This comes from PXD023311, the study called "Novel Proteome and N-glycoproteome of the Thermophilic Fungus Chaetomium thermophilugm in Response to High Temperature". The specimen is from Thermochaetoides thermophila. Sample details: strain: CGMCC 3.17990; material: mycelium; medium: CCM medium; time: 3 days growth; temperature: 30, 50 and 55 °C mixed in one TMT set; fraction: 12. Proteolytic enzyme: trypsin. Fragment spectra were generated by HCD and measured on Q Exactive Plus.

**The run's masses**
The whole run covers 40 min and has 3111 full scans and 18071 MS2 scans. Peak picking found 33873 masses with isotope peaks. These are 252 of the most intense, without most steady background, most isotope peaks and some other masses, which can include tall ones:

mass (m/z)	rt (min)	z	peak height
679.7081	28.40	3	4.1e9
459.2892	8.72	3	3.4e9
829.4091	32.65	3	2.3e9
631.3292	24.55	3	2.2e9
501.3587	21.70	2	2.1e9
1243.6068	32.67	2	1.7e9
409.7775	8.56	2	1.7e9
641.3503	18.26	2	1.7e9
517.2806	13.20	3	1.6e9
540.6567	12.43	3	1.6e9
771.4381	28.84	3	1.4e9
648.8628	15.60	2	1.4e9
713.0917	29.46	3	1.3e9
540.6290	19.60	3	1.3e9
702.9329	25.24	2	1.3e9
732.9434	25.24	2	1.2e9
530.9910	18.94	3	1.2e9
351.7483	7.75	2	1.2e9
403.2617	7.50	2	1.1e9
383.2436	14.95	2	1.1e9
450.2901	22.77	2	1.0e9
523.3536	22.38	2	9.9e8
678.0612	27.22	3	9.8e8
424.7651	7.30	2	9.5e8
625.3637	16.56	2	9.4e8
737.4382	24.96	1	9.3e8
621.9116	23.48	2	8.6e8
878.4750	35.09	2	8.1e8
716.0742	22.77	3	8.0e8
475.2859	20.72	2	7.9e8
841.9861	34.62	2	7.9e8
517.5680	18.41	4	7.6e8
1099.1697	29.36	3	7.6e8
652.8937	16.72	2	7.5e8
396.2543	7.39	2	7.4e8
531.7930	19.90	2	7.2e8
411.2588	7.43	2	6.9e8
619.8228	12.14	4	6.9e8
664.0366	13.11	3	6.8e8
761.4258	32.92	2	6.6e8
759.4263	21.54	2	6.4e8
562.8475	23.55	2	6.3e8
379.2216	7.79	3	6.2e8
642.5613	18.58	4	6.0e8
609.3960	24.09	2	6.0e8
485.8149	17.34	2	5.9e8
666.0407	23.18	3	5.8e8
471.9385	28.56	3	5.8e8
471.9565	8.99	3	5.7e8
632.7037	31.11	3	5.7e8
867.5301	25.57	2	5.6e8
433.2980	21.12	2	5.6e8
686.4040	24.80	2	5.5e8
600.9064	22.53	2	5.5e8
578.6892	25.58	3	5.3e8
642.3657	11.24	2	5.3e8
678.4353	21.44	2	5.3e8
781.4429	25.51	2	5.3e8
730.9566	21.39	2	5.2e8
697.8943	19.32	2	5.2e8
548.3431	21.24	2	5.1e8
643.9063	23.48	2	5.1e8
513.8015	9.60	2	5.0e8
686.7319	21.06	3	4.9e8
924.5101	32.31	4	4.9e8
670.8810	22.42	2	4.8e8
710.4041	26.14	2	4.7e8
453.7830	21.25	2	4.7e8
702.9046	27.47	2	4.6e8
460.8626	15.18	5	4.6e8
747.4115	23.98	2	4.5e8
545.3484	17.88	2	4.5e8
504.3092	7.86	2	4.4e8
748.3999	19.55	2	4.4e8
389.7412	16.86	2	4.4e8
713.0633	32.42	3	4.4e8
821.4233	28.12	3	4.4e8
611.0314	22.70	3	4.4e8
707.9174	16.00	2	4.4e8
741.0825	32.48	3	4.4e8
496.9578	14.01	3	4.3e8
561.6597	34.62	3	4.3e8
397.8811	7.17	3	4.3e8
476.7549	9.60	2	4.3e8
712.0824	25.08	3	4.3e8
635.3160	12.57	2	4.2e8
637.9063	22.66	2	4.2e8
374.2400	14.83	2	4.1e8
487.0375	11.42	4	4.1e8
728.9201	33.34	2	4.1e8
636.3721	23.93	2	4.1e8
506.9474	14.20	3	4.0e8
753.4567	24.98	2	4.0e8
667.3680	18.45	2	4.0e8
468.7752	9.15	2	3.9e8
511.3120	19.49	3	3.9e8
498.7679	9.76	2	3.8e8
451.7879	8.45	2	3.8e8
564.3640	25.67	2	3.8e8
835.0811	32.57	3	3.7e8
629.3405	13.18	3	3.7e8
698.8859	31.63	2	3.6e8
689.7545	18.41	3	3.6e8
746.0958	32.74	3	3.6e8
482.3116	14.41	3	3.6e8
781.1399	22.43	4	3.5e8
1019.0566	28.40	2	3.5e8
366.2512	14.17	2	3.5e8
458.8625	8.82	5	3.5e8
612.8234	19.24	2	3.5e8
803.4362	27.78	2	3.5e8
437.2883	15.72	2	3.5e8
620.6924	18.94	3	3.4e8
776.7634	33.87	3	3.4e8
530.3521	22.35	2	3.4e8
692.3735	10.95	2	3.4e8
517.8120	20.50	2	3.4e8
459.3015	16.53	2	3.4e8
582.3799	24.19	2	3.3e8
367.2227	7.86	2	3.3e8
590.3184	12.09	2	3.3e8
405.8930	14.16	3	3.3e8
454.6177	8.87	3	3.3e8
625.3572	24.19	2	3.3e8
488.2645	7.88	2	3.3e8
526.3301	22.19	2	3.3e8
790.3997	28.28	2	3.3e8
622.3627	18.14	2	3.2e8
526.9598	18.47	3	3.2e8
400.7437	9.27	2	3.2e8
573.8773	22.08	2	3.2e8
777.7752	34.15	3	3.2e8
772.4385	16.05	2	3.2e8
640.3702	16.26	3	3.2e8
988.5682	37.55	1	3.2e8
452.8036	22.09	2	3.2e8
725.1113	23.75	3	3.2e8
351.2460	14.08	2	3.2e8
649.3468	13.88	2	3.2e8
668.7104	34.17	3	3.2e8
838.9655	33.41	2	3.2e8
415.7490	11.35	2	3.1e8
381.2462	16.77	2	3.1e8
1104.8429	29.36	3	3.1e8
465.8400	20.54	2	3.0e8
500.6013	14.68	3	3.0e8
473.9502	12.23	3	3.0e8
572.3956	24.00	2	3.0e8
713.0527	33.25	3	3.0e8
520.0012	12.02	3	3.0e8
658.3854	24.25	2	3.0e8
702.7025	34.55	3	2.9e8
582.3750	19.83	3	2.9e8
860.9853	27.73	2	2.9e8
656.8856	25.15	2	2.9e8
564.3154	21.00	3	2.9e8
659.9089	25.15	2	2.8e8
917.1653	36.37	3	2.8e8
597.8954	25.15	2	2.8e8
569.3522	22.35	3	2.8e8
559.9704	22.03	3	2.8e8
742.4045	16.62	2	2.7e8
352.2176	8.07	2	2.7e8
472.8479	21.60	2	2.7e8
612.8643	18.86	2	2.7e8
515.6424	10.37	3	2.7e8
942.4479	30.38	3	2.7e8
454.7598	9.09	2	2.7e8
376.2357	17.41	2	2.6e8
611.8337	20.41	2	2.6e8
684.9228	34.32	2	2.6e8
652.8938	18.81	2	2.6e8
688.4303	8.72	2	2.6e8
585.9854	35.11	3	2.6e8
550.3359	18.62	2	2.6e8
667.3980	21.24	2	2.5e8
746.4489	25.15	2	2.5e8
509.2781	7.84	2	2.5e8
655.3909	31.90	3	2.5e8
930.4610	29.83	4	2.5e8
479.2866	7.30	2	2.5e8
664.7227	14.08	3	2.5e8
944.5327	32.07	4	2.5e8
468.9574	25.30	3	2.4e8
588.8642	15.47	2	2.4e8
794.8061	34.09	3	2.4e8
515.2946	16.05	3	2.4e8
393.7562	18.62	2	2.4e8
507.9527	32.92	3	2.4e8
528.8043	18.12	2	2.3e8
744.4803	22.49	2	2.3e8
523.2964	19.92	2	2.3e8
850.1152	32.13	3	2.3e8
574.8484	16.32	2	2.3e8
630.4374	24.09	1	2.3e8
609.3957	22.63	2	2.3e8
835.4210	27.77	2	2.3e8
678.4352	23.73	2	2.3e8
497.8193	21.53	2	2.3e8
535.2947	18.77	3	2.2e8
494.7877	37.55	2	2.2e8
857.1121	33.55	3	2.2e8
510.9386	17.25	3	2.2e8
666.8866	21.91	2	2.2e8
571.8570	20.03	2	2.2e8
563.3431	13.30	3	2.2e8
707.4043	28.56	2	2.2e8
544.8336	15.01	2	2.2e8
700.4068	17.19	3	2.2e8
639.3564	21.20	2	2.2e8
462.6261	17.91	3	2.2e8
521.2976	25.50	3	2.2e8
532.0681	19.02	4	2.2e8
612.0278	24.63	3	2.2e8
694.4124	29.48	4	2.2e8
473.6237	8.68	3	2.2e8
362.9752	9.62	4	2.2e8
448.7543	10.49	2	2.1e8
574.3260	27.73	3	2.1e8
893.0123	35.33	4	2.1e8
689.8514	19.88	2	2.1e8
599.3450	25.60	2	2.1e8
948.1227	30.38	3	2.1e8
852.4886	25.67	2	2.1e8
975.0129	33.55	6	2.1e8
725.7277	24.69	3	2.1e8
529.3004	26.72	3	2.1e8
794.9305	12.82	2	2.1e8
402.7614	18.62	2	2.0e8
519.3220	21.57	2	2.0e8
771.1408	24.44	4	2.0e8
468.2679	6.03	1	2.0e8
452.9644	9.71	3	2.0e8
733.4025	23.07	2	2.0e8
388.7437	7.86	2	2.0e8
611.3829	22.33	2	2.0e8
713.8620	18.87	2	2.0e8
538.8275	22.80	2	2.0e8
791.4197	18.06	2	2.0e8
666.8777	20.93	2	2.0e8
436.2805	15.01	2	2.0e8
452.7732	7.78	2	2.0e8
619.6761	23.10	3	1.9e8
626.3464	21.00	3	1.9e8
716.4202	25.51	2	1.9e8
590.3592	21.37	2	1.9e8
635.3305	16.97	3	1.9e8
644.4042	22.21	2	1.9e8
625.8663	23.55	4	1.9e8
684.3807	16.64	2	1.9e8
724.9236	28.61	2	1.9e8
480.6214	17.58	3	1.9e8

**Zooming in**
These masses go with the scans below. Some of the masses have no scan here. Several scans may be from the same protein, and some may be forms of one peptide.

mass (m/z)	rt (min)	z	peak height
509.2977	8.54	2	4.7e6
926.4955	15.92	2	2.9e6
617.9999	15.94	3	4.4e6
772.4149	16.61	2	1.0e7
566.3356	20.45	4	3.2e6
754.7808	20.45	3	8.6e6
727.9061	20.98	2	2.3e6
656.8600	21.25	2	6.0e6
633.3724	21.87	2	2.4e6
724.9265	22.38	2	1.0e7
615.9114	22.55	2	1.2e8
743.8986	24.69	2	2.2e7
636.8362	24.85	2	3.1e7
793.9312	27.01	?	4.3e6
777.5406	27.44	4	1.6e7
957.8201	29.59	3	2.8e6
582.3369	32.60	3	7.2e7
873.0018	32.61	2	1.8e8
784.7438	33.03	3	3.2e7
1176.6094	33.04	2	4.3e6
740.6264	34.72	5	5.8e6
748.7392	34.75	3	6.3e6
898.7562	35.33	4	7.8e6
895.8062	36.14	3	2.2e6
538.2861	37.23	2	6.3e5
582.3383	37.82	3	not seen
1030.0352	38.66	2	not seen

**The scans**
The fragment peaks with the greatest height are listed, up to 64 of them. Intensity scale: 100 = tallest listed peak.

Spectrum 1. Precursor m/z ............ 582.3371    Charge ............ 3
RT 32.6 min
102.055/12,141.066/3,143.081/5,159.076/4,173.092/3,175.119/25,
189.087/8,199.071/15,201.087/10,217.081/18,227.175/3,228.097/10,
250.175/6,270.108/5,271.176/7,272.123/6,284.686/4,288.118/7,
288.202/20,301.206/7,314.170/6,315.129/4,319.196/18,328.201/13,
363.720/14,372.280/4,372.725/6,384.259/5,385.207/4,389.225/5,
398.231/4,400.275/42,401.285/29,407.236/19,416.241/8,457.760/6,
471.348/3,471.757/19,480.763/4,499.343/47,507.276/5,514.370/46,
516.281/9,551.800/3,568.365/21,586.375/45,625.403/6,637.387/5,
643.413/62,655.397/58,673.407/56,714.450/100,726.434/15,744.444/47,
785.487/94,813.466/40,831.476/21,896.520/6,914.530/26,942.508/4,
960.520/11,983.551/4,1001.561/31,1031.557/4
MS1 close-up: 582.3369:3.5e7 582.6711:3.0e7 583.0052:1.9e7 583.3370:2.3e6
Peak annotations: 175.119 y1 | 288.202 y2 | 401.285 y3 | 514.370 y4 | 643.413 y5 | 714.450 y6 | 785.487 y7 | 914.530 y8 | 1001.561 y9 | 301.206 b1 | 400.275 b2 | 499.343 b3 | 586.375 b4 | 673.407 b5 | 744.444 b6 | 831.476 b7 | 960.520 b8 | 1031.557 b9 | 271.176 y2-NH3 | 384.259 y3-NH3 | 625.403 y5-H2O | 896.520 y8-H2O | 983.551 y9-H2O | 568.365 b4-H2O | 655.397 b5-H2O | 726.434 b6-H2O | 813.466 b7-H2O | 942.508 b8-H2O | 372.280 a2 | 471.348 a3 | 141.066 SA-H2O internal | 143.081 AA internal | 159.076 SA internal | 173.092 EA-CO internal | 189.087 SE-CO internal | 199.071 SE-H2O internal | 201.087 EA internal | 217.081 SE internal | 227.175 LL internal | 270.108 ASE-H2O internal | 272.123 EAA internal | 288.118 ASE internal | 314.170 AEL internal | 385.207 AAEL internal | 102.055 immonium E
Proposed peptide: (+229.16)-AVVSSASEAAELLLR (prob. 99%)
Protein: T-complex protein 1 subunit beta (CTHT_0000220, G0RXS5, Chaetomium thermophilum)

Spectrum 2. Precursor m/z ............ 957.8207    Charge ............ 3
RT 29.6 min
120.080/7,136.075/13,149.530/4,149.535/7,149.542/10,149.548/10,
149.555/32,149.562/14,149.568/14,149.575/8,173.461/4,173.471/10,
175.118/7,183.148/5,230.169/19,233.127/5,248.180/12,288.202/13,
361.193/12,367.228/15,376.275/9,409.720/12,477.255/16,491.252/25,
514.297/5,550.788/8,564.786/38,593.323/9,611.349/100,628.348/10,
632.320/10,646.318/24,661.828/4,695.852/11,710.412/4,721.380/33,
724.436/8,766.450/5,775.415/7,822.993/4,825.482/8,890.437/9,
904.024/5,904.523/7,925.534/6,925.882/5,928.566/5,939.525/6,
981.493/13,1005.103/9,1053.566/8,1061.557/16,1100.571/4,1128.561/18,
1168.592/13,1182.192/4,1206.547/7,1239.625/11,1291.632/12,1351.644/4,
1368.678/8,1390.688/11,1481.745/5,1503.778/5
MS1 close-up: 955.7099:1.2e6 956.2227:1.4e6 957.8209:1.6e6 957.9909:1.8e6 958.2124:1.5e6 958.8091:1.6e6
Peak annotations: 175.118 y1 | 288.202 y2 | 514.297 y4 | 611.349 y5 | 724.436 y6 | 825.482 y7 | 939.525 y8 | 1053.566 y9 | 1168.592 y10 | 1239.625 y11 | 1368.678 y12 | 1481.745 y13 | 367.228 b1 | 593.323 b3 | 721.380 b4 | 361.193 b4²⁺ | 409.720 b5²⁺ | 981.493 b6 | 491.252 b6²⁺ | 1128.561 b7 | 564.786 b7²⁺ | 1291.632 b8 | 646.318 b8²⁺ | 1390.688 b9 | 695.852 b9²⁺ | 1503.778 b10 | 1351.644 y12-NH3 | 1100.571 a7 | 120.080 immonium F | 136.075 immonium Y | 230.169 tag ion
Proposed peptide: (+229.16)-HPEQPYFYVIEADNNTLPPELR (prob. 99%)
Protein: Pre-mRNA-splicing factor RSE1 (CTHT_0024090, G0S5A2, Chaetomium thermophilum)

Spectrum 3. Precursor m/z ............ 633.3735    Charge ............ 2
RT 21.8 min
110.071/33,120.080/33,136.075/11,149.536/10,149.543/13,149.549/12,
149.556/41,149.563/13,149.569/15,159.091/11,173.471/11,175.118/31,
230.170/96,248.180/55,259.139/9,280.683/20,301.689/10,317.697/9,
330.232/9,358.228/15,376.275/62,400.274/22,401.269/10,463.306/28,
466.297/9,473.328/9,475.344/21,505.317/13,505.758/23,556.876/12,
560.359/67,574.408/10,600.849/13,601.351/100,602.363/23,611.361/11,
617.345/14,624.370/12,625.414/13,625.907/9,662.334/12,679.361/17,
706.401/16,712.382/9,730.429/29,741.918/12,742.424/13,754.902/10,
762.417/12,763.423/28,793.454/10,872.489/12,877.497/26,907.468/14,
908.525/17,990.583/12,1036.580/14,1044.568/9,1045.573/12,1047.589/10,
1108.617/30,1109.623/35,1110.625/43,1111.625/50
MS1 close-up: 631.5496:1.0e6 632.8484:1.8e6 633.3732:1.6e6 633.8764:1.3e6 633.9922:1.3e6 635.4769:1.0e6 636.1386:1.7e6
Peak annotations: 175.118 y1 | 908.525 y8 | 358.228 b1 | 617.345 b4 | 730.429 b5 | 877.497 b6 | 990.583 b7 | 259.139 y2-NH3 | 330.232 a1 | 401.269 a2 | 624.370 parent-H2O²⁺ | 120.080 immonium F | 230.170 tag ion
Proposed peptide: (+229.16)-QASTLFLTR (prob. 80%); anything else (prob. 20%)
Protein: Peroxin 26 (CTHT_0024650, G0S5L2, Chaetomium thermophilum), if the peptide is right

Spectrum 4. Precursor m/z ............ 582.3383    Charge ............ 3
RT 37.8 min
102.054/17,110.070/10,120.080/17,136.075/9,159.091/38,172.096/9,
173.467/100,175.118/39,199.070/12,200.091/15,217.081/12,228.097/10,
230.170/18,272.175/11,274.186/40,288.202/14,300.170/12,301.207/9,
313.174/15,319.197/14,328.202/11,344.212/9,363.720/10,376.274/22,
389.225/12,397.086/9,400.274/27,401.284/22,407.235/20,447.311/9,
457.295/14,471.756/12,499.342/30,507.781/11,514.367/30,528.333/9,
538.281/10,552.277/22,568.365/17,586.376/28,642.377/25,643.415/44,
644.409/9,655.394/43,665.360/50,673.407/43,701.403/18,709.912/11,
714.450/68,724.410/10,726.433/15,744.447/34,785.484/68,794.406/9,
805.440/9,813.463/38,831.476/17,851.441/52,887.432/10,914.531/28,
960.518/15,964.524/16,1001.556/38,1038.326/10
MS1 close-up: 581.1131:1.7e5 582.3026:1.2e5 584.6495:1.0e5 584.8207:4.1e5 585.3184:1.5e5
The same precursor as scan 1, but 5 min later. Recurring here: that scan's y2, y3, y4, y5, y6, y7, y8 and y9.
Peak annotations: 175.118 y1 | 288.202 y2 | 401.284 y3 | 514.367 y4 | 643.415 y5 | 714.450 y6 | 785.484 y7 | 914.531 y8 | 1001.556 y9 | 301.207 b1 | 400.274 b2 | 499.342 b3 | 586.376 b4 | 673.407 b5 | 744.447 b6 | 831.476 b7 | 960.518 b8 | 568.365 b4-H2O | 655.394 b5-H2O | 726.433 b6-H2O | 813.463 b7-H2O | 199.070 SE-H2O internal | 217.081 SE internal | 102.054 immonium E | 230.170 tag ion
Proposed peptide: (+229.16)-AVVSSASEAAELLLR (prob. 99%)
Protein: T-complex protein 1 subunit beta (CTHT_0000220, G0RXS5, Chaetomium thermophilum)

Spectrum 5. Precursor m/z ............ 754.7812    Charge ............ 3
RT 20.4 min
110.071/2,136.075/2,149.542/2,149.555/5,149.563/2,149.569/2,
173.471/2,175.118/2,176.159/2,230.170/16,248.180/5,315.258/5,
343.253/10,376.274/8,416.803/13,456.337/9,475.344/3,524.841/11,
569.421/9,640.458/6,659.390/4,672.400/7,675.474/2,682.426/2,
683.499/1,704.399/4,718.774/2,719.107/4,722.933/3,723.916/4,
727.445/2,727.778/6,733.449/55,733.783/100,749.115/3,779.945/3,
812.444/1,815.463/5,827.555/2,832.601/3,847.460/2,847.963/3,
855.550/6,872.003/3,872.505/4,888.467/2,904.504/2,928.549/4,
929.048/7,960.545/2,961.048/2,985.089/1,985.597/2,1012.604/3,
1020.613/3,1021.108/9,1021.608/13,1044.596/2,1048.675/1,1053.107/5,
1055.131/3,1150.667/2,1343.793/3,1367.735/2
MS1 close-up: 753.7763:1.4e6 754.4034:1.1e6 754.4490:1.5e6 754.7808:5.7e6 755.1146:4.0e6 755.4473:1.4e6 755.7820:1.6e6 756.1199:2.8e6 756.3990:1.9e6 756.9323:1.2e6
Peak annotations: 376.274 y1 | 475.344 y2 | 832.601 y3 | 416.803 y3²⁺ | 1048.675 y5 | 524.841 y5²⁺ | 704.399 y8²⁺ | 847.460 y11²⁺ | 960.545 y13²⁺ | 343.253 b1 | 456.337 b2 | 569.421 b3 | 640.458 b4 | 855.550 b6 | 1343.793 y8-CH4SO | 672.400 y8-CH4SO²⁺ | 815.463 y11-CH4SO²⁺ | 928.549 y13-CH4SO²⁺ | 1150.667 b9-CH4SO | 315.258 a1 | 827.555 a6 | 733.449 parent-CH4SO³⁺ | 230.170 tag ion | 733.783 parent-CH4SO³⁺ isotope | 847.963 y11²⁺ isotope | 929.048 y13-CH4SO²⁺ isotope | 961.048 y13²⁺ isotope
Proposed peptide: (+229.16)-ILIANTPM(+15.99)DTDK(+229.16)VK(+229.16) (prob. 99%)
Protein: T-complex protein 1 subunit beta (CTHT_0000220, G0RXS5, Chaetomium thermophilum)

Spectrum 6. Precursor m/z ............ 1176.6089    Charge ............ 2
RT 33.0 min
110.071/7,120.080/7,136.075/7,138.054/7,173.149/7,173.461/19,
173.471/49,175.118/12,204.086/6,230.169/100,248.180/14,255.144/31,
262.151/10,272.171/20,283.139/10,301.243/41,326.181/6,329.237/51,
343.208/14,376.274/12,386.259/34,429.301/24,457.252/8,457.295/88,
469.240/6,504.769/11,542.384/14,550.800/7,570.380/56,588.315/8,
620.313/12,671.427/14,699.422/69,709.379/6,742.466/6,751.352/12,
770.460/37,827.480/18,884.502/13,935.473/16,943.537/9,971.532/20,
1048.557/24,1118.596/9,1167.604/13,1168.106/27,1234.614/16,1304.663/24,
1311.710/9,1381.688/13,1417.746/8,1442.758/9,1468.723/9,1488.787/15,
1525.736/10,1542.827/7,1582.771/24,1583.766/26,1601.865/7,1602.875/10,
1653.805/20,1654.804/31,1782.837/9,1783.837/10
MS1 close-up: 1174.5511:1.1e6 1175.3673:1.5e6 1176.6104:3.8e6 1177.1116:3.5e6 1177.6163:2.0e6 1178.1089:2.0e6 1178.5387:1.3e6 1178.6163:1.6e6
Peak annotations: 175.118 y1 | 272.171 y2 | 343.208 y3 | 457.252 y4 | 620.313 y5 | 751.352 y6 | 935.473 y8 | 1048.557 y9 | 1234.614 y11 | 1381.688 y12 | 1468.723 y13 | 1525.736 y14 | 1582.771 y15 | 1653.805 y16 | 1782.837 y17 | 329.237 b1 | 386.259 b2 | 457.295 b3 | 570.380 b4 | 699.422 b5 | 770.460 b6 | 827.480 b7 | 884.502 b8 | 971.532 b9 | 1118.596 b10 | 1304.663 b12 | 1417.746 b13 | 1488.787 b14 | 1601.865 b15 | 255.144 y2-NH3 | 326.181 y3-NH3 | 301.243 a1 | 429.301 a3 | 542.384 a4 | 671.427 a5 | 742.466 a6 | 943.537 a9 | 1167.604 parent-H2O²⁺ | 1168.106 parent-NH3²⁺ | 283.139 NAP internal | 120.080 immonium F | 136.075 immonium Y | 230.169 tag ion | 1583.766 y15 isotope | 1602.875 b15 isotope | 1654.804 y16 isotope | 1783.837 y17 isotope
Proposed peptide: (+229.16)-VGAIEAGGSFGELALMYNAPR (prob. 99%)
Protein: cAMP-dependent protein kinase regulatory subunit (CTHT_0052350, G0SDM9, Chaetomium thermophilum)

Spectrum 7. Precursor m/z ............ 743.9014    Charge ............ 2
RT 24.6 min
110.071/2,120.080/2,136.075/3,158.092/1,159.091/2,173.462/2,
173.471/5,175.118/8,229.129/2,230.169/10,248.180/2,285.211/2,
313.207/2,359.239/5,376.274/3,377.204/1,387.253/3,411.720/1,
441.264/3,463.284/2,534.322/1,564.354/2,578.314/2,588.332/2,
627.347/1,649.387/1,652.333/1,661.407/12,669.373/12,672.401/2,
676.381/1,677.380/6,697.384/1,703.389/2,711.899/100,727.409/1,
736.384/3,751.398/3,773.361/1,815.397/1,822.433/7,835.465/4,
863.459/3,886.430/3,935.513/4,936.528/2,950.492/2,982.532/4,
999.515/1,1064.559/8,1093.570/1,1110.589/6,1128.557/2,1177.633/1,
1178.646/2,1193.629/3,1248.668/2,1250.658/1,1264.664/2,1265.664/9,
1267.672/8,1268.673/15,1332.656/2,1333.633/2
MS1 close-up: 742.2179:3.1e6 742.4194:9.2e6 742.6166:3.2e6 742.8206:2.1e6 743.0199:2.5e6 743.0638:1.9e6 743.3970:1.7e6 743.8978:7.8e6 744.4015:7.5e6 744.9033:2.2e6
Peak annotations: 175.118 y1 | 359.239 y3 | 672.401 y6 | 835.465 y7 | 982.532 y8 | 1110.589 y9 | 377.204 b1 | 652.333 b3 | 815.397 b4 | 886.430 b5 | 999.515 b6 | 1128.557 b7 | 158.092 y1-NH3 | 229.129 y2-NH3 | 1093.570 y9-NH3 | 441.264 b2-CH4SO | 588.332 b3-CH4SO | 751.398 b4-CH4SO | 822.433 b5-CH4SO | 935.513 b6-CH4SO | 1064.559 b7-CH4SO | 711.899 parent-CH4SO²⁺ | 120.080 immonium F | 136.075 immonium Y | 230.169 tag ion
Proposed peptide: (+229.16)-M(+15.99)QFYAIEIAR (prob. 99%)
Protein: Protein PBDC1 homolog (CTHT_0018130, G0S2Q9, Chaetomium thermophilum)

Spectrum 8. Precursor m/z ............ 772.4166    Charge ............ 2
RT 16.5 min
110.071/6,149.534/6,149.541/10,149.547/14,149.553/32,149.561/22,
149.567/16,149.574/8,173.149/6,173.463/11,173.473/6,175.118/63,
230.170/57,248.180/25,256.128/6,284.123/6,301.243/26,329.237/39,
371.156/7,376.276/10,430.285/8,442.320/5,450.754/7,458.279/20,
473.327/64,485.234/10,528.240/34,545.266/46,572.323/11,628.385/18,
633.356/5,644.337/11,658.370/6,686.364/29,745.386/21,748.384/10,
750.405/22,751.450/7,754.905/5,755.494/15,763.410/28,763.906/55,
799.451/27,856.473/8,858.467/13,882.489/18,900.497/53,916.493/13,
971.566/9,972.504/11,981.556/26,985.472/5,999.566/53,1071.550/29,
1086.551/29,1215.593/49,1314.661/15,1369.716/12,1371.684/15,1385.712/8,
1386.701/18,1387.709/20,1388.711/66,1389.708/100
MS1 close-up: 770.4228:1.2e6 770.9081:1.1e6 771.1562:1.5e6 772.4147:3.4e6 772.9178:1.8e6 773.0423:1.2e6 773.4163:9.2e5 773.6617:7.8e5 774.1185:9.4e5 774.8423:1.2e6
Peak annotations: 175.118 y1 | 545.266 y5 | 644.337 y6 | 745.386 y7 | 858.467 y8 | 972.504 y9 | 1086.551 y10 | 1215.593 y11 | 329.237 b1 | 458.279 b2 | 572.323 b3 | 686.364 b4 | 799.451 b5 | 900.497 b6 | 999.566 b7 | 1369.716 b11 | 528.240 y5-NH3 | 882.489 b6-H2O | 981.556 b7-H2O | 301.243 a1 | 430.285 a2 | 658.370 a4 | 971.566 a7 | 763.410 parent-H2O²⁺ | 763.906 parent-NH3²⁺ | 256.128 PGT internal | 371.156 PGTD internal | 230.170 tag ion
Proposed peptide: (+229.16)-VENNITVPGTDR (prob. 99%)
Protein: P-type Na(+) transporter (CTHT_0030720, G0S451, Chaetomium thermophilum)

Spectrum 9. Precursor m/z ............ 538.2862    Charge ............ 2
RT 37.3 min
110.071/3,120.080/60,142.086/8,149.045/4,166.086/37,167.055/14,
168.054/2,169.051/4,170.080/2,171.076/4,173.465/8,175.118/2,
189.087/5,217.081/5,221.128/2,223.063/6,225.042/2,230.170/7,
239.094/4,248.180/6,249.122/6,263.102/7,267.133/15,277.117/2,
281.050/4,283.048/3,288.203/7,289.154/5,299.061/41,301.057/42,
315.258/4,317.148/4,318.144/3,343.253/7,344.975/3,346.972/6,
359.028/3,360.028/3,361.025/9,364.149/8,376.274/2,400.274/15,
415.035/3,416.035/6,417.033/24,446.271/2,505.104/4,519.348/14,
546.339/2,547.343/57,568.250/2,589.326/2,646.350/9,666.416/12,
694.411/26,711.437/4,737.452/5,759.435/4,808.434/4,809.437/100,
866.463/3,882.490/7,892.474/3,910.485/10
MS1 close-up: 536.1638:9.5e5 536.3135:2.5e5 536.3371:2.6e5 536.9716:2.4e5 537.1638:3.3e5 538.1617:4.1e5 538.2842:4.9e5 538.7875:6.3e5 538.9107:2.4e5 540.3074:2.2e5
Peak annotations: 166.086 y1 | 267.133 y2 | 343.253 b1 | 400.274 b2 | 547.343 b3 | 694.411 b4 | 809.437 b5 | 910.485 b6 | 249.122 y2-H2O | 364.149 y3-H2O | 892.474 b6-H2O | 315.258 a1 | 519.348 a3 | 666.416 a4 | 882.490 a6 | 189.087 DT-CO internal | 217.081 DT internal | 263.102 FD internal | 120.080 immonium F | 230.170 tag ion
Proposed peptide: (+229.16)-LGFFDTF (prob. 99%)
Protein: Mitochondrial 2-oxoglutarate/malate carrier protein (CTHT_0042630, G0SAK7, Chaetomium thermophilum)

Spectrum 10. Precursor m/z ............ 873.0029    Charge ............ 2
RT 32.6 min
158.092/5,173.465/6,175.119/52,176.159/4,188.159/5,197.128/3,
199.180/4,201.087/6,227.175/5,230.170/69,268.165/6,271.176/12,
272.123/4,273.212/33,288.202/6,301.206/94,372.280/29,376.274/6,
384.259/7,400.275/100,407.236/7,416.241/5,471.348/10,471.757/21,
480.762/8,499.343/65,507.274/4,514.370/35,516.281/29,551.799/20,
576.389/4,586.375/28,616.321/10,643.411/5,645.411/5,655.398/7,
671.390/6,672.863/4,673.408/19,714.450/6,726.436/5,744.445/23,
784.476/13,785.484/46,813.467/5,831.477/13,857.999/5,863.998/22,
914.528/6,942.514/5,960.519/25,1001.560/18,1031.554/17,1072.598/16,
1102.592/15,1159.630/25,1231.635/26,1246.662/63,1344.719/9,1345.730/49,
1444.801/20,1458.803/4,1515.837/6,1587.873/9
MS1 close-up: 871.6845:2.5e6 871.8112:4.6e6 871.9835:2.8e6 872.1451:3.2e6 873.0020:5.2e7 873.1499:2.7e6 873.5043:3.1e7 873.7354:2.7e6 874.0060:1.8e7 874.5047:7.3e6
Same neutral mass as scan 1, in a different charge state and at about the same time. The peaks in common include scan 1's y1, y2, y4, y5, y6, y7, y8 and y9.
Peak annotations: 175.119 y1 | 288.202 y2 | 514.370 y4 | 643.411 y5 | 714.450 y6 | 785.484 y7 | 914.528 y8 | 1001.560 y9 | 1072.598 y10 | 1159.630 y11 | 1246.662 y12 | 1345.730 y13 | 1444.801 y14 | 301.206 b1 | 400.275 b2 | 499.343 b3 | 586.375 b4 | 673.408 b5 | 744.445 b6 | 831.477 b7 | 960.519 b8 | 1031.554 b9 | 1102.592 b10 | 1231.635 b11 | 1344.719 b12 | 158.092 y1-NH3 | 271.176 y2-NH3 | 384.259 y3-NH3 | 655.398 b5-H2O | 726.436 b6-H2O | 813.467 b7-H2O | 942.514 b8-H2O | 273.212 a1 | 372.280 a2 | 471.348 a3 | 645.411 a5 | 863.998 parent-H2O²⁺ | 199.180 LL-CO internal | 201.087 EA internal | 227.175 LL internal | 272.123 EAA internal | 230.170 tag ion
Proposed peptide: (+229.16)-AVVSSASEAAELLLR (prob. 99%)
Protein: T-complex protein 1 subunit beta (CTHT_0000220, G0RXS5, Chaetomium thermophilum)

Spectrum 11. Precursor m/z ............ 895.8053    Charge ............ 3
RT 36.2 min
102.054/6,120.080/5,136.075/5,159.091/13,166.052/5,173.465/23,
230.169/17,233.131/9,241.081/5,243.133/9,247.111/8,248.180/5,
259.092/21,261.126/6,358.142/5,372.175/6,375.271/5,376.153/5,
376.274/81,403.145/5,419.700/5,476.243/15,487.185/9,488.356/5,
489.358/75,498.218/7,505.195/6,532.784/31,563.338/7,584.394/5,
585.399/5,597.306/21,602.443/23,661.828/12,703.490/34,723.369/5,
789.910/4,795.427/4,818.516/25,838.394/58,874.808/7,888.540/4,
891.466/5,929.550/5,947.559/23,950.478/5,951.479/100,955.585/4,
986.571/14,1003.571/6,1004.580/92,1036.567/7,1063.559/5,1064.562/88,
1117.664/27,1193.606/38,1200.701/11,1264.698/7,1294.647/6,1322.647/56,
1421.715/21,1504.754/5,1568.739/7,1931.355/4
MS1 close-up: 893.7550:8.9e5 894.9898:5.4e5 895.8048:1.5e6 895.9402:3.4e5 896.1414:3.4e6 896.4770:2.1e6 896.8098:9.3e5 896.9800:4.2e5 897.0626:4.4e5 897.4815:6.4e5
Peak annotations: 376.274 y1 | 489.358 y2 | 602.443 y3 | 703.490 y4 | 818.516 y5 | 947.559 y6 | 1004.580 y7 | 1117.664 y8 | 1264.698 y9 | 563.338 b3 | 723.369 b4 | 838.394 b5 | 951.479 b6 | 1064.562 b7 | 1193.606 b8 | 1322.647 b9 | 1421.715 b10 | 1568.739 b11 | 929.550 y6-H2O | 986.571 y7-H2O | 1200.701 y9-CH4SO | 1504.754 b11-CH4SO | 1036.567 a7 | 1294.647 a9 | 233.131 M(+15.99)I-CO internal | 241.081 EE-H2O internal | 243.133 IE internal | 247.111 VM(+15.99) internal | 259.092 EE internal | 261.126 M(+15.99)I internal | 358.142 EVM(+15.99)-H2O internal | 372.175 IEE internal | 376.153 EVM(+15.99) internal | 403.145 GEDT internal | 505.195 EEVM(+15.99) internal | 102.054 immonium E | 136.075 immonium Y | 230.169 tag ion
Proposed peptide: (+229.16)-LGYC(+57.02)DLIEEVM(+15.99)IGEDTLIK(+229.16) (prob. 99%)
Protein: T-complex protein 1 subunit beta (CTHT_0000220, G0RXS5, Chaetomium thermophilum)

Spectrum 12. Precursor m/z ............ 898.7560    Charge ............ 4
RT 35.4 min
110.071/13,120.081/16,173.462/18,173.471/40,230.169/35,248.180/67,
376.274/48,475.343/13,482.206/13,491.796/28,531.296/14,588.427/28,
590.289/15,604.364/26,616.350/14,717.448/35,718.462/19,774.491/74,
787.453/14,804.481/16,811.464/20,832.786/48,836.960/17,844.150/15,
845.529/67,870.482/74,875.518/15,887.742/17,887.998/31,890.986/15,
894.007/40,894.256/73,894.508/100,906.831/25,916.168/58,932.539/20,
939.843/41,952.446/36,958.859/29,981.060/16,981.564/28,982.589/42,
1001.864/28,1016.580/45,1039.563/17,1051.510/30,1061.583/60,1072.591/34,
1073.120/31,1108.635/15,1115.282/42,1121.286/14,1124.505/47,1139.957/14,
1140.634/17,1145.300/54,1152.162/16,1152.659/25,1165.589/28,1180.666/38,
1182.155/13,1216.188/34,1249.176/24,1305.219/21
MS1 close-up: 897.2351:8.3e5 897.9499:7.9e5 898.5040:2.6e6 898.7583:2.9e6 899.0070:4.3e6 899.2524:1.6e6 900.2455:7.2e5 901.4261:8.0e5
Peak annotations: none made
Proposed peptide: unidentified

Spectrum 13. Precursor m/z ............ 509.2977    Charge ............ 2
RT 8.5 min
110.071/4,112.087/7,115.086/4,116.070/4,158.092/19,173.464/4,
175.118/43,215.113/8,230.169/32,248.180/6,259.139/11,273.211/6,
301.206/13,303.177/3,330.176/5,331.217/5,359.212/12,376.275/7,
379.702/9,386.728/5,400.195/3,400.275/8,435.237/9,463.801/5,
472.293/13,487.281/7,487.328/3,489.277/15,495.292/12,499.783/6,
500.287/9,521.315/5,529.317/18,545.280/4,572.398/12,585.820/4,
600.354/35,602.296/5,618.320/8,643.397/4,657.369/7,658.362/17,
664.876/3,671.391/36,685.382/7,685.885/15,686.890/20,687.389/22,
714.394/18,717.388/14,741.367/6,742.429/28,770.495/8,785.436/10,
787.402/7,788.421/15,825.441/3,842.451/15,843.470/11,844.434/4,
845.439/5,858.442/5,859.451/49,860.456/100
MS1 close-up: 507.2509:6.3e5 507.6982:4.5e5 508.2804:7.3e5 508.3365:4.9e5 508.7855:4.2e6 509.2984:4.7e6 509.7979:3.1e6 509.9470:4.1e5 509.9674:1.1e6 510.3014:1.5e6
Peak annotations: 175.118 y1 | 489.277 y5 | 618.320 y6 | 717.388 y7 | 301.206 b1 | 400.275 b2 | 529.317 b3 | 600.354 b4 | 671.391 b5 | 742.429 b6 | 843.470 b7 | 158.092 y1-NH3 | 259.139 y2-NH3 | 330.176 y3-NH3 | 273.211 a1 | 643.397 a5 | 500.287 parent-H2O²⁺ | 112.087 immonium R-NH3 | 230.169 tag ion
Proposed peptide: (+229.16)-AVEAAATR (prob. 99%)
Protein: T-complex protein 1 subunit beta (CTHT_0000220, G0RXS5, Chaetomium thermophilum)

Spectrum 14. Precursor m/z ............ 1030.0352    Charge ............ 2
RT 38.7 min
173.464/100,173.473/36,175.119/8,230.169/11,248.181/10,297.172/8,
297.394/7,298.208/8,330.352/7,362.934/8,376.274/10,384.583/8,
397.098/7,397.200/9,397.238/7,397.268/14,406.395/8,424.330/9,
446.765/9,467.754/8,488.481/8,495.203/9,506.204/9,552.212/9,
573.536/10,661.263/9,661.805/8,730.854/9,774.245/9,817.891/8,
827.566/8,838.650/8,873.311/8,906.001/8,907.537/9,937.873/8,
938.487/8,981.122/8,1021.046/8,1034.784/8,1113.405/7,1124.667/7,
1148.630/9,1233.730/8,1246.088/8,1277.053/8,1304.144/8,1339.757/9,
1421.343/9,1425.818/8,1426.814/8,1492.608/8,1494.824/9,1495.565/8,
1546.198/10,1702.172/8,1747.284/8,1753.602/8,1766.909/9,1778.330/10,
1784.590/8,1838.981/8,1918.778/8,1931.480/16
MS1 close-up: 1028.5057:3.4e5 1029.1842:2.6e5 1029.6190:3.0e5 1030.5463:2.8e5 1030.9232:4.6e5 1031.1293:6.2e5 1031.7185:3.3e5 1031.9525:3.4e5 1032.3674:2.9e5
Peak annotations: none made
Proposed peptide: not identified

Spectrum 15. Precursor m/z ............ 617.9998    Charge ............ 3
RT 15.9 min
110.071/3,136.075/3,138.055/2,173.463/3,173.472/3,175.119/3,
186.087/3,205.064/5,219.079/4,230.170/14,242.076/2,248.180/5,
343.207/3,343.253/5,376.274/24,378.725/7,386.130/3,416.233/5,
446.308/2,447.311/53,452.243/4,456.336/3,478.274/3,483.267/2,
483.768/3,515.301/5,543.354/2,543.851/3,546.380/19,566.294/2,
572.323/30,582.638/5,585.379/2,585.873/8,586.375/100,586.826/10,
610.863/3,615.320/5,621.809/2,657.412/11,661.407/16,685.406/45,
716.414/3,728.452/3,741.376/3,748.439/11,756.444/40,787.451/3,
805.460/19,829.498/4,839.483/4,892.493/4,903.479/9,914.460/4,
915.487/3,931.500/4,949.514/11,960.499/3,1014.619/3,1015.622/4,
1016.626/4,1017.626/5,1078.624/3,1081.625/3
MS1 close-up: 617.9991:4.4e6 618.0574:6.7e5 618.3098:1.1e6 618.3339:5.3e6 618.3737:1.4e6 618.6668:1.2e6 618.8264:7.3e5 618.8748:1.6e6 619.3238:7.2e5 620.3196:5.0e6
Peak annotations: 376.274 y1 | 447.311 y2 | 546.380 y3 | 661.407 y4 | 748.439 y5 | 805.460 y6 | 892.493 y7 | 949.514 y8 | 416.233 b2 | 515.301 b3 | 572.323 b4 | 685.406 b5 | 756.444 b6 | 903.479 b7 | 960.499 b8 | 787.451 y6-H2O | 931.500 y8-H2O | 839.483 b7-CH4SO | 657.412 a5 | 728.452 a6 | 205.064 M(+15.99)G internal | 219.079 AM(+15.99) internal | 230.170 tag ion
Proposed peptide: (+229.16)-ADVGIAM(+15.99)GSGSDVAK(+229.16) (prob. 99%)
Protein: P-type Na(+) transporter (CTHT_0030720, G0S451, Chaetomium thermophilum)

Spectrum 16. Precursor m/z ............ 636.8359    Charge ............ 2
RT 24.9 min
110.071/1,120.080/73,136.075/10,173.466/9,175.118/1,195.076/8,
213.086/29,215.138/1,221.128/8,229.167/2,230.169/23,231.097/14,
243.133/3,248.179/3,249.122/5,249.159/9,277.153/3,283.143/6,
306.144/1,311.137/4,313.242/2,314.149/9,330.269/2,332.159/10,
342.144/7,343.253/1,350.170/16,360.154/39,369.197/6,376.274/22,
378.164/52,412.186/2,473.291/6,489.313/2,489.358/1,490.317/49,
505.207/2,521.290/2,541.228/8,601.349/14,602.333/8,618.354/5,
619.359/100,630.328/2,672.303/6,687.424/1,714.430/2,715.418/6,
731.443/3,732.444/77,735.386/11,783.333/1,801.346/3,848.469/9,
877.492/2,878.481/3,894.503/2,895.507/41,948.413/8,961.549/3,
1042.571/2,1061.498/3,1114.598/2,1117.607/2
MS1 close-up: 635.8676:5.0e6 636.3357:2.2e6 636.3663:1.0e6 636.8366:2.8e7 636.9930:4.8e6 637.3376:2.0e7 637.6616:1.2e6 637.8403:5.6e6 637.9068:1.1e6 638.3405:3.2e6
Peak annotations: 376.274 y1 | 490.317 y2 | 619.359 y3 | 732.444 y4 | 895.507 y5 | 1042.571 y6 | 231.097 b2 | 378.164 b3 | 541.228 b4 | 473.291 y2-NH3 | 601.349 y3-H2O | 602.333 y3-NH3 | 714.430 y4-H2O | 715.418 y4-NH3 | 877.492 y5-H2O | 878.481 y5-NH3 | 213.086 b2-H2O | 360.154 b3-H2O | 350.170 a3 | 215.138 IE-CO internal | 221.128 TF-CO internal | 243.133 IE internal | 249.122 TF internal | 249.159 YI-CO internal | 277.153 YI internal | 283.143 FY-CO internal | 311.137 FY internal | 412.186 TFY internal | 120.080 immonium F | 136.075 immonium Y | 230.169 tag ion
Proposed peptide: (+42.01)-STFYIENK(+229.16) (prob. 99%)
Protein: Phospho-2-dehydro-3-deoxyheptonate aldolase (CTHT_0059500, G0SES1, Chaetomium thermophilum)

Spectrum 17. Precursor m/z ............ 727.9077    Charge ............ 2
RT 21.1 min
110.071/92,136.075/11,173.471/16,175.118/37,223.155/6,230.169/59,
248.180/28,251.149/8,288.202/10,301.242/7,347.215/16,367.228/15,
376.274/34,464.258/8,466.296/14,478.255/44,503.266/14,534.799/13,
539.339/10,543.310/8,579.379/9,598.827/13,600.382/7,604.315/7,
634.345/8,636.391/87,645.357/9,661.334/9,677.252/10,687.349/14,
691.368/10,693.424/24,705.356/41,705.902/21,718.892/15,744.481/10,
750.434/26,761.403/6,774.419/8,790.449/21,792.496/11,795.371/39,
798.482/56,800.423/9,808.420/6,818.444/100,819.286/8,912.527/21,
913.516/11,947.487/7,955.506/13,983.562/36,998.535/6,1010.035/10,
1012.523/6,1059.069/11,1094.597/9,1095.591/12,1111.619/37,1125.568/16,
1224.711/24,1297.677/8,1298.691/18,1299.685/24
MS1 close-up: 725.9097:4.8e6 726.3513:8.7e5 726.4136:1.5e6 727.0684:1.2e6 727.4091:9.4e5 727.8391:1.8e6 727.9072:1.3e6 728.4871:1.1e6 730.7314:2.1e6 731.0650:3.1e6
Peak annotations: 175.118 y1 | 1125.568 y10 | 645.357 b4 | 808.420 b5 | 301.242 a1 | 718.892 parent-NH3²⁺ | 136.075 immonium Y | 230.169 tag ion
Proposed peptide: (+229.16)-VNMAYATTVVR isolated at M+1 (prob. 50%); anything else (prob. 50%)
Protein: P-type Na(+) transporter (CTHT_0030720, G0S451, Chaetomium thermophilum), if the peptide is right

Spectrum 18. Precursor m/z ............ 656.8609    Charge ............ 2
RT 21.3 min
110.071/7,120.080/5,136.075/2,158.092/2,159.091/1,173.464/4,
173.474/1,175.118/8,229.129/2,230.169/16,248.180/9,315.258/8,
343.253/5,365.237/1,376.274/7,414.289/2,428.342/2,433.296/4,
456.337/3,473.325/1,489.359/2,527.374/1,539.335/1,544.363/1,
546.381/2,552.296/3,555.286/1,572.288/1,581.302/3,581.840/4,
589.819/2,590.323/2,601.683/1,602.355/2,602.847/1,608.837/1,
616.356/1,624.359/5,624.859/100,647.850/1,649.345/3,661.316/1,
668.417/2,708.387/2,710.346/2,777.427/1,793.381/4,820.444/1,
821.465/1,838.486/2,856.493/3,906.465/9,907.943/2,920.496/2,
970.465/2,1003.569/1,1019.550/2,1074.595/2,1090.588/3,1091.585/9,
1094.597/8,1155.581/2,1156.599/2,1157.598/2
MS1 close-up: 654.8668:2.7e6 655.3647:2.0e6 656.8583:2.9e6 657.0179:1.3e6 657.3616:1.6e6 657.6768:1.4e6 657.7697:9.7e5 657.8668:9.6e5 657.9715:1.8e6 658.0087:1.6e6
Peak annotations: 175.118 y1 | 581.302 y5 | 710.346 y6 | 970.465 y8 | 343.253 b1 | 456.337 b2 | 920.496 b6 | 158.092 y1-NH3 | 229.129 y2-NH3 | 793.381 y7-CH4SO | 906.465 y8-CH4SO | 668.417 b4-CH4SO | 856.493 b6-CH4SO | 1003.569 b7-CH4SO | 1074.595 b8-CH4SO | 315.258 a1 | 428.342 a2 | 624.859 parent-CH4SO²⁺ | 647.850 parent-H2O²⁺ | 120.080 immonium F | 230.169 tag ion
Proposed peptide: (+229.16)-ILM(+15.99)ESTFAR (prob. 99%)
Protein: cAMP-dependent protein kinase regulatory subunit (CTHT_0052350, G0SDM9, Chaetomium thermophilum)

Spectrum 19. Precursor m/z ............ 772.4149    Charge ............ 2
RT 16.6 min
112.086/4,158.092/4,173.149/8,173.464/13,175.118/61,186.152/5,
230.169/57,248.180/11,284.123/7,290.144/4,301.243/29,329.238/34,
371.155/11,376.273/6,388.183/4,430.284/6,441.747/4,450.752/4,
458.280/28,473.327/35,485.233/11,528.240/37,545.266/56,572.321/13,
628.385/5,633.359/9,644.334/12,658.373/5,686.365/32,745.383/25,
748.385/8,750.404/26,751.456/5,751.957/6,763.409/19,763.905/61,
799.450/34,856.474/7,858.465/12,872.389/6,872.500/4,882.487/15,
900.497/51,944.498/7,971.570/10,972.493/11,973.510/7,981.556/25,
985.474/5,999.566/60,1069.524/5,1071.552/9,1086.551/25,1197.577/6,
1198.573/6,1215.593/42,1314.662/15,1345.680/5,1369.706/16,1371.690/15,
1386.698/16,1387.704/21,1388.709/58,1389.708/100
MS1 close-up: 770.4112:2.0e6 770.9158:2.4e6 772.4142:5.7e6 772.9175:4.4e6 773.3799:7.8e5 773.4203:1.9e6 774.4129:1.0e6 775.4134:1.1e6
The same precursor as scan 8 and at about the same time. Recurring here: scan 8's b11, y1, y5, y6, y7, y8, y10 and y11.
Peak annotations: 175.118 y1 | 290.144 y2 | 545.266 y5 | 644.334 y6 | 745.383 y7 | 858.465 y8 | 1086.551 y10 | 1215.593 y11 | 329.238 b1 | 458.280 b2 | 572.321 b3 | 686.365 b4 | 799.450 b5 | 900.497 b6 | 999.566 b7 | 1369.706 b11 | 158.092 y1-NH3 | 528.240 y5-NH3 | 1069.524 y10-NH3 | 1197.577 y11-H2O | 1198.573 y11-NH3 | 882.487 b6-H2O | 981.556 b7-H2O | 301.243 a1 | 430.284 a2 | 658.373 a4 | 872.500 a6 | 971.570 a7 | 763.409 parent-H2O²⁺ | 763.905 parent-NH3²⁺ | 371.155 PGTD internal | 112.086 immonium R-NH3 | 230.169 tag ion
Proposed peptide: (+229.16)-VENNITVPGTDR (prob. 99%)
Protein: P-type Na(+) transporter (CTHT_0030720, G0S451, Chaetomium thermophilum)

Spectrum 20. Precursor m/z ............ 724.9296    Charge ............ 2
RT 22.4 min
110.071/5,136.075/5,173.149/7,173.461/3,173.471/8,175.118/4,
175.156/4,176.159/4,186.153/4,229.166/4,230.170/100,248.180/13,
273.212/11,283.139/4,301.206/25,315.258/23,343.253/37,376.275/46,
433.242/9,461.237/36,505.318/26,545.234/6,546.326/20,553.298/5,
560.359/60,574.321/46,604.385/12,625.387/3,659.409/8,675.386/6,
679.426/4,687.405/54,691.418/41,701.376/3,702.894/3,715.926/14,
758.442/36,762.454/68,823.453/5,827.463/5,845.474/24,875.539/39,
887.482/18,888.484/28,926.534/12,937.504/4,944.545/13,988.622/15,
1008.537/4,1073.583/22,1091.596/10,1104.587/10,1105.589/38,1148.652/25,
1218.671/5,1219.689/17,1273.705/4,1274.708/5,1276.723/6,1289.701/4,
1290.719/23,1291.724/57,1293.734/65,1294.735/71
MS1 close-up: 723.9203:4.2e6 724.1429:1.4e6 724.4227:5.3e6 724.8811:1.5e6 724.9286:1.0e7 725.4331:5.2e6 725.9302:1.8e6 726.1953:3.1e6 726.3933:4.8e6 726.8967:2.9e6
Peak annotations: 376.275 y1 | 505.318 y2 | 604.385 y3 | 691.418 y4 | 762.454 y5 | 875.539 y6 | 988.622 y7 | 1148.652 y8 | 301.206 b1 | 461.237 b2 | 574.321 b3 | 687.405 b4 | 758.442 b5 | 845.474 b6 | 944.545 b7 | 1073.583 b8 | 827.463 b6-H2O | 926.534 b7-H2O | 273.212 a1 | 433.242 a2 | 546.326 a3 | 659.409 a4 | 715.926 parent-H2O²⁺ | 230.170 tag ion
Proposed peptide: (+229.16)-AC(+57.02)LIASVEK(+229.16) (prob. 99%)
Protein: Pre-mRNA-splicing factor RSE1 (CTHT_0024090, G0S5A2, Chaetomium thermophilum)
Likely interfering peptide: (+229.16)-LPANFDPSK(+229.16) (2+), giving 560.359 y3 | 625.387 b4 | 675.386 y4 | 887.482 b6 | 1104.587 y8

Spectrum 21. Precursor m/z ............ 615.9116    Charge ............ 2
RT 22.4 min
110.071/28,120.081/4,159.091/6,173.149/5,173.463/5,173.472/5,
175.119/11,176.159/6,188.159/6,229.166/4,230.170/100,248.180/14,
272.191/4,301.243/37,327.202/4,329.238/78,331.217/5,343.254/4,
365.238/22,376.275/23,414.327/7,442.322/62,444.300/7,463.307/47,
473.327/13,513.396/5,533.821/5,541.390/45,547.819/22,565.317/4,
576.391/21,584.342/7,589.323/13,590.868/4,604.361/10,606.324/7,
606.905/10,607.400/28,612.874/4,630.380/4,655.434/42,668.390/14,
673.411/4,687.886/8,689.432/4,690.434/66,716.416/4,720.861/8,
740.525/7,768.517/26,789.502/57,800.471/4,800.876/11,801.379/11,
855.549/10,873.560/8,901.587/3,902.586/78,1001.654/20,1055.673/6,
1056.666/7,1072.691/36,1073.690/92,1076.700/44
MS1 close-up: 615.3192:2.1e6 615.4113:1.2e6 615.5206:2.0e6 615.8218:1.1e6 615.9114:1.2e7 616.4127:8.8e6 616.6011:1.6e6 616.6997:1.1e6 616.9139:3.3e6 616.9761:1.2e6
Peak annotations: 376.275 y1 | 463.307 y2 | 576.391 y3 | 690.434 y4 | 789.502 y5 | 902.586 y6 | 329.238 b1 | 442.322 b2 | 541.390 b3 | 655.434 b4 | 768.517 b5 | 855.549 b6 | 673.411 y4-NH3 | 301.243 a1 | 414.327 a2 | 513.396 a3 | 740.525 a5 | 606.905 parent-H2O²⁺ | 607.400 parent-NH3²⁺ | 327.202 LVN internal | 230.170 tag ion
Proposed peptide: (+229.16)-VLVNISK(+229.16) (prob. 99%)
Protein: T-complex protein 1 subunit beta (CTHT_0000220, G0RXS5, Chaetomium thermophilum)

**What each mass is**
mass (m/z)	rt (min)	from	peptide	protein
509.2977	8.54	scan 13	(+229.16)-AVEAAATR	T-complex protein 1 subunit beta (G0RXS5)
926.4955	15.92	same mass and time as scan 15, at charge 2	(+229.16)-ADVGIAM(+15.99)GSGSDVAK(+229.16)	P-type Na(+) transporter (G0S451)
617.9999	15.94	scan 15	(+229.16)-ADVGIAM(+15.99)GSGSDVAK(+229.16)	P-type Na(+) transporter (G0S451)
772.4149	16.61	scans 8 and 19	(+229.16)-VENNITVPGTDR	P-type Na(+) transporter (G0S451)
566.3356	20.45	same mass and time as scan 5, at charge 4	(+229.16)-ILIANTPM(+15.99)DTDK(+229.16)VK(+229.16)	T-complex protein 1 subunit beta (G0RXS5)
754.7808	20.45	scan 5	(+229.16)-ILIANTPM(+15.99)DTDK(+229.16)VK(+229.16)	T-complex protein 1 subunit beta (G0RXS5)
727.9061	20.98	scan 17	(+229.16)-VNMAYATTVVR isolated at M+1 (only a guess)	P-type Na(+) transporter (G0S451), if the peptide is right
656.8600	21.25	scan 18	(+229.16)-ILM(+15.99)ESTFAR	cAMP-dependent protein kinase regulatory subunit (G0SDM9)
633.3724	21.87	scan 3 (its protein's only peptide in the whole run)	(+229.16)-QASTLFLTR (uncertain)	Peroxin 26 (G0S5L2), if the peptide is right (rests on one peptide)
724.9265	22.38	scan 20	(+229.16)-AC(+57.02)LIASVEK(+229.16)	Pre-mRNA-splicing factor RSE1 (G0S5A2)
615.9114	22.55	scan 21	(+229.16)-VLVNISK(+229.16)	T-complex protein 1 subunit beta (G0RXS5)
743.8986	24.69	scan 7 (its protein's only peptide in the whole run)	(+229.16)-M(+15.99)QFYAIEIAR	Protein PBDC1 homolog (G0S2Q9) (rests on one peptide)
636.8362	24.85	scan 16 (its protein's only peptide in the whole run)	(+42.01)-STFYIENK(+229.16)	Phospho-2-dehydro-3-deoxyheptonate aldolase (G0SES1) (rests on one peptide)
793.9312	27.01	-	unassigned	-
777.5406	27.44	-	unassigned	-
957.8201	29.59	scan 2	(+229.16)-HPEQPYFYVIEADNNTLPPELR	Pre-mRNA-splicing factor RSE1 (G0S5A2)
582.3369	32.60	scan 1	(+229.16)-AVVSSASEAAELLLR	T-complex protein 1 subunit beta (G0RXS5)
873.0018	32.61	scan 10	(+229.16)-AVVSSASEAAELLLR	T-complex protein 1 subunit beta (G0RXS5)
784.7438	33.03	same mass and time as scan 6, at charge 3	(+229.16)-VGAIEAGGSFGELALMYNAPR	cAMP-dependent protein kinase regulatory subunit (G0SDM9)
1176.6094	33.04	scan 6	(+229.16)-VGAIEAGGSFGELALMYNAPR	cAMP-dependent protein kinase regulatory subunit (G0SDM9)
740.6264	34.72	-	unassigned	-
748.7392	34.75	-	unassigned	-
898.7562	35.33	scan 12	unassigned	-
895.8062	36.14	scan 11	(+229.16)-LGYC(+57.02)DLIEEVM(+15.99)IGEDTLIK(+229.16)	T-complex protein 1 subunit beta (G0RXS5)
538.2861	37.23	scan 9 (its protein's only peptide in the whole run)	(+229.16)-LGFFDTF	Mitochondrial 2-oxoglutarate/malate carrier protein (G0SAK7) (rests on one peptide)
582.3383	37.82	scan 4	(+229.16)-AVVSSASEAAELLLR	T-complex protein 1 subunit beta (G0RXS5)
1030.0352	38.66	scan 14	unassigned	-

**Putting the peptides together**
- Scans 1, 4, 5, 10, 11, 13 and 21: 5 peptides of T-complex protein 1 subunit beta (CTHT_0000220, G0RXS5, Chaetomium thermophilum). These scans cover residues 80-86, 234-247, 340-358, 417-424 and 501-515 of its 530 residues.
- Scans 2 and 20: 2 peptides of Pre-mRNA-splicing factor RSE1 (CTHT_0024090, G0S5A2, Chaetomium thermophilum). These scans cover residues 136-144 and 803-824 of its 1213 residues.
- Scans 6 and 18: 2 peptides of cAMP-dependent protein kinase regulatory subunit (CTHT_0052350, G0SDM9, Chaetomium thermophilum). These scans cover residues 199-219 and 243-251 of its 392 residues.
- Scans 8, 15 and 19: 2 peptides of P-type Na(+) transporter (CTHT_0030720, G0S451, Chaetomium thermophilum). These scans cover residues 182-193 and 792-806 of its 1158 residues. Scan 17 may belong here too.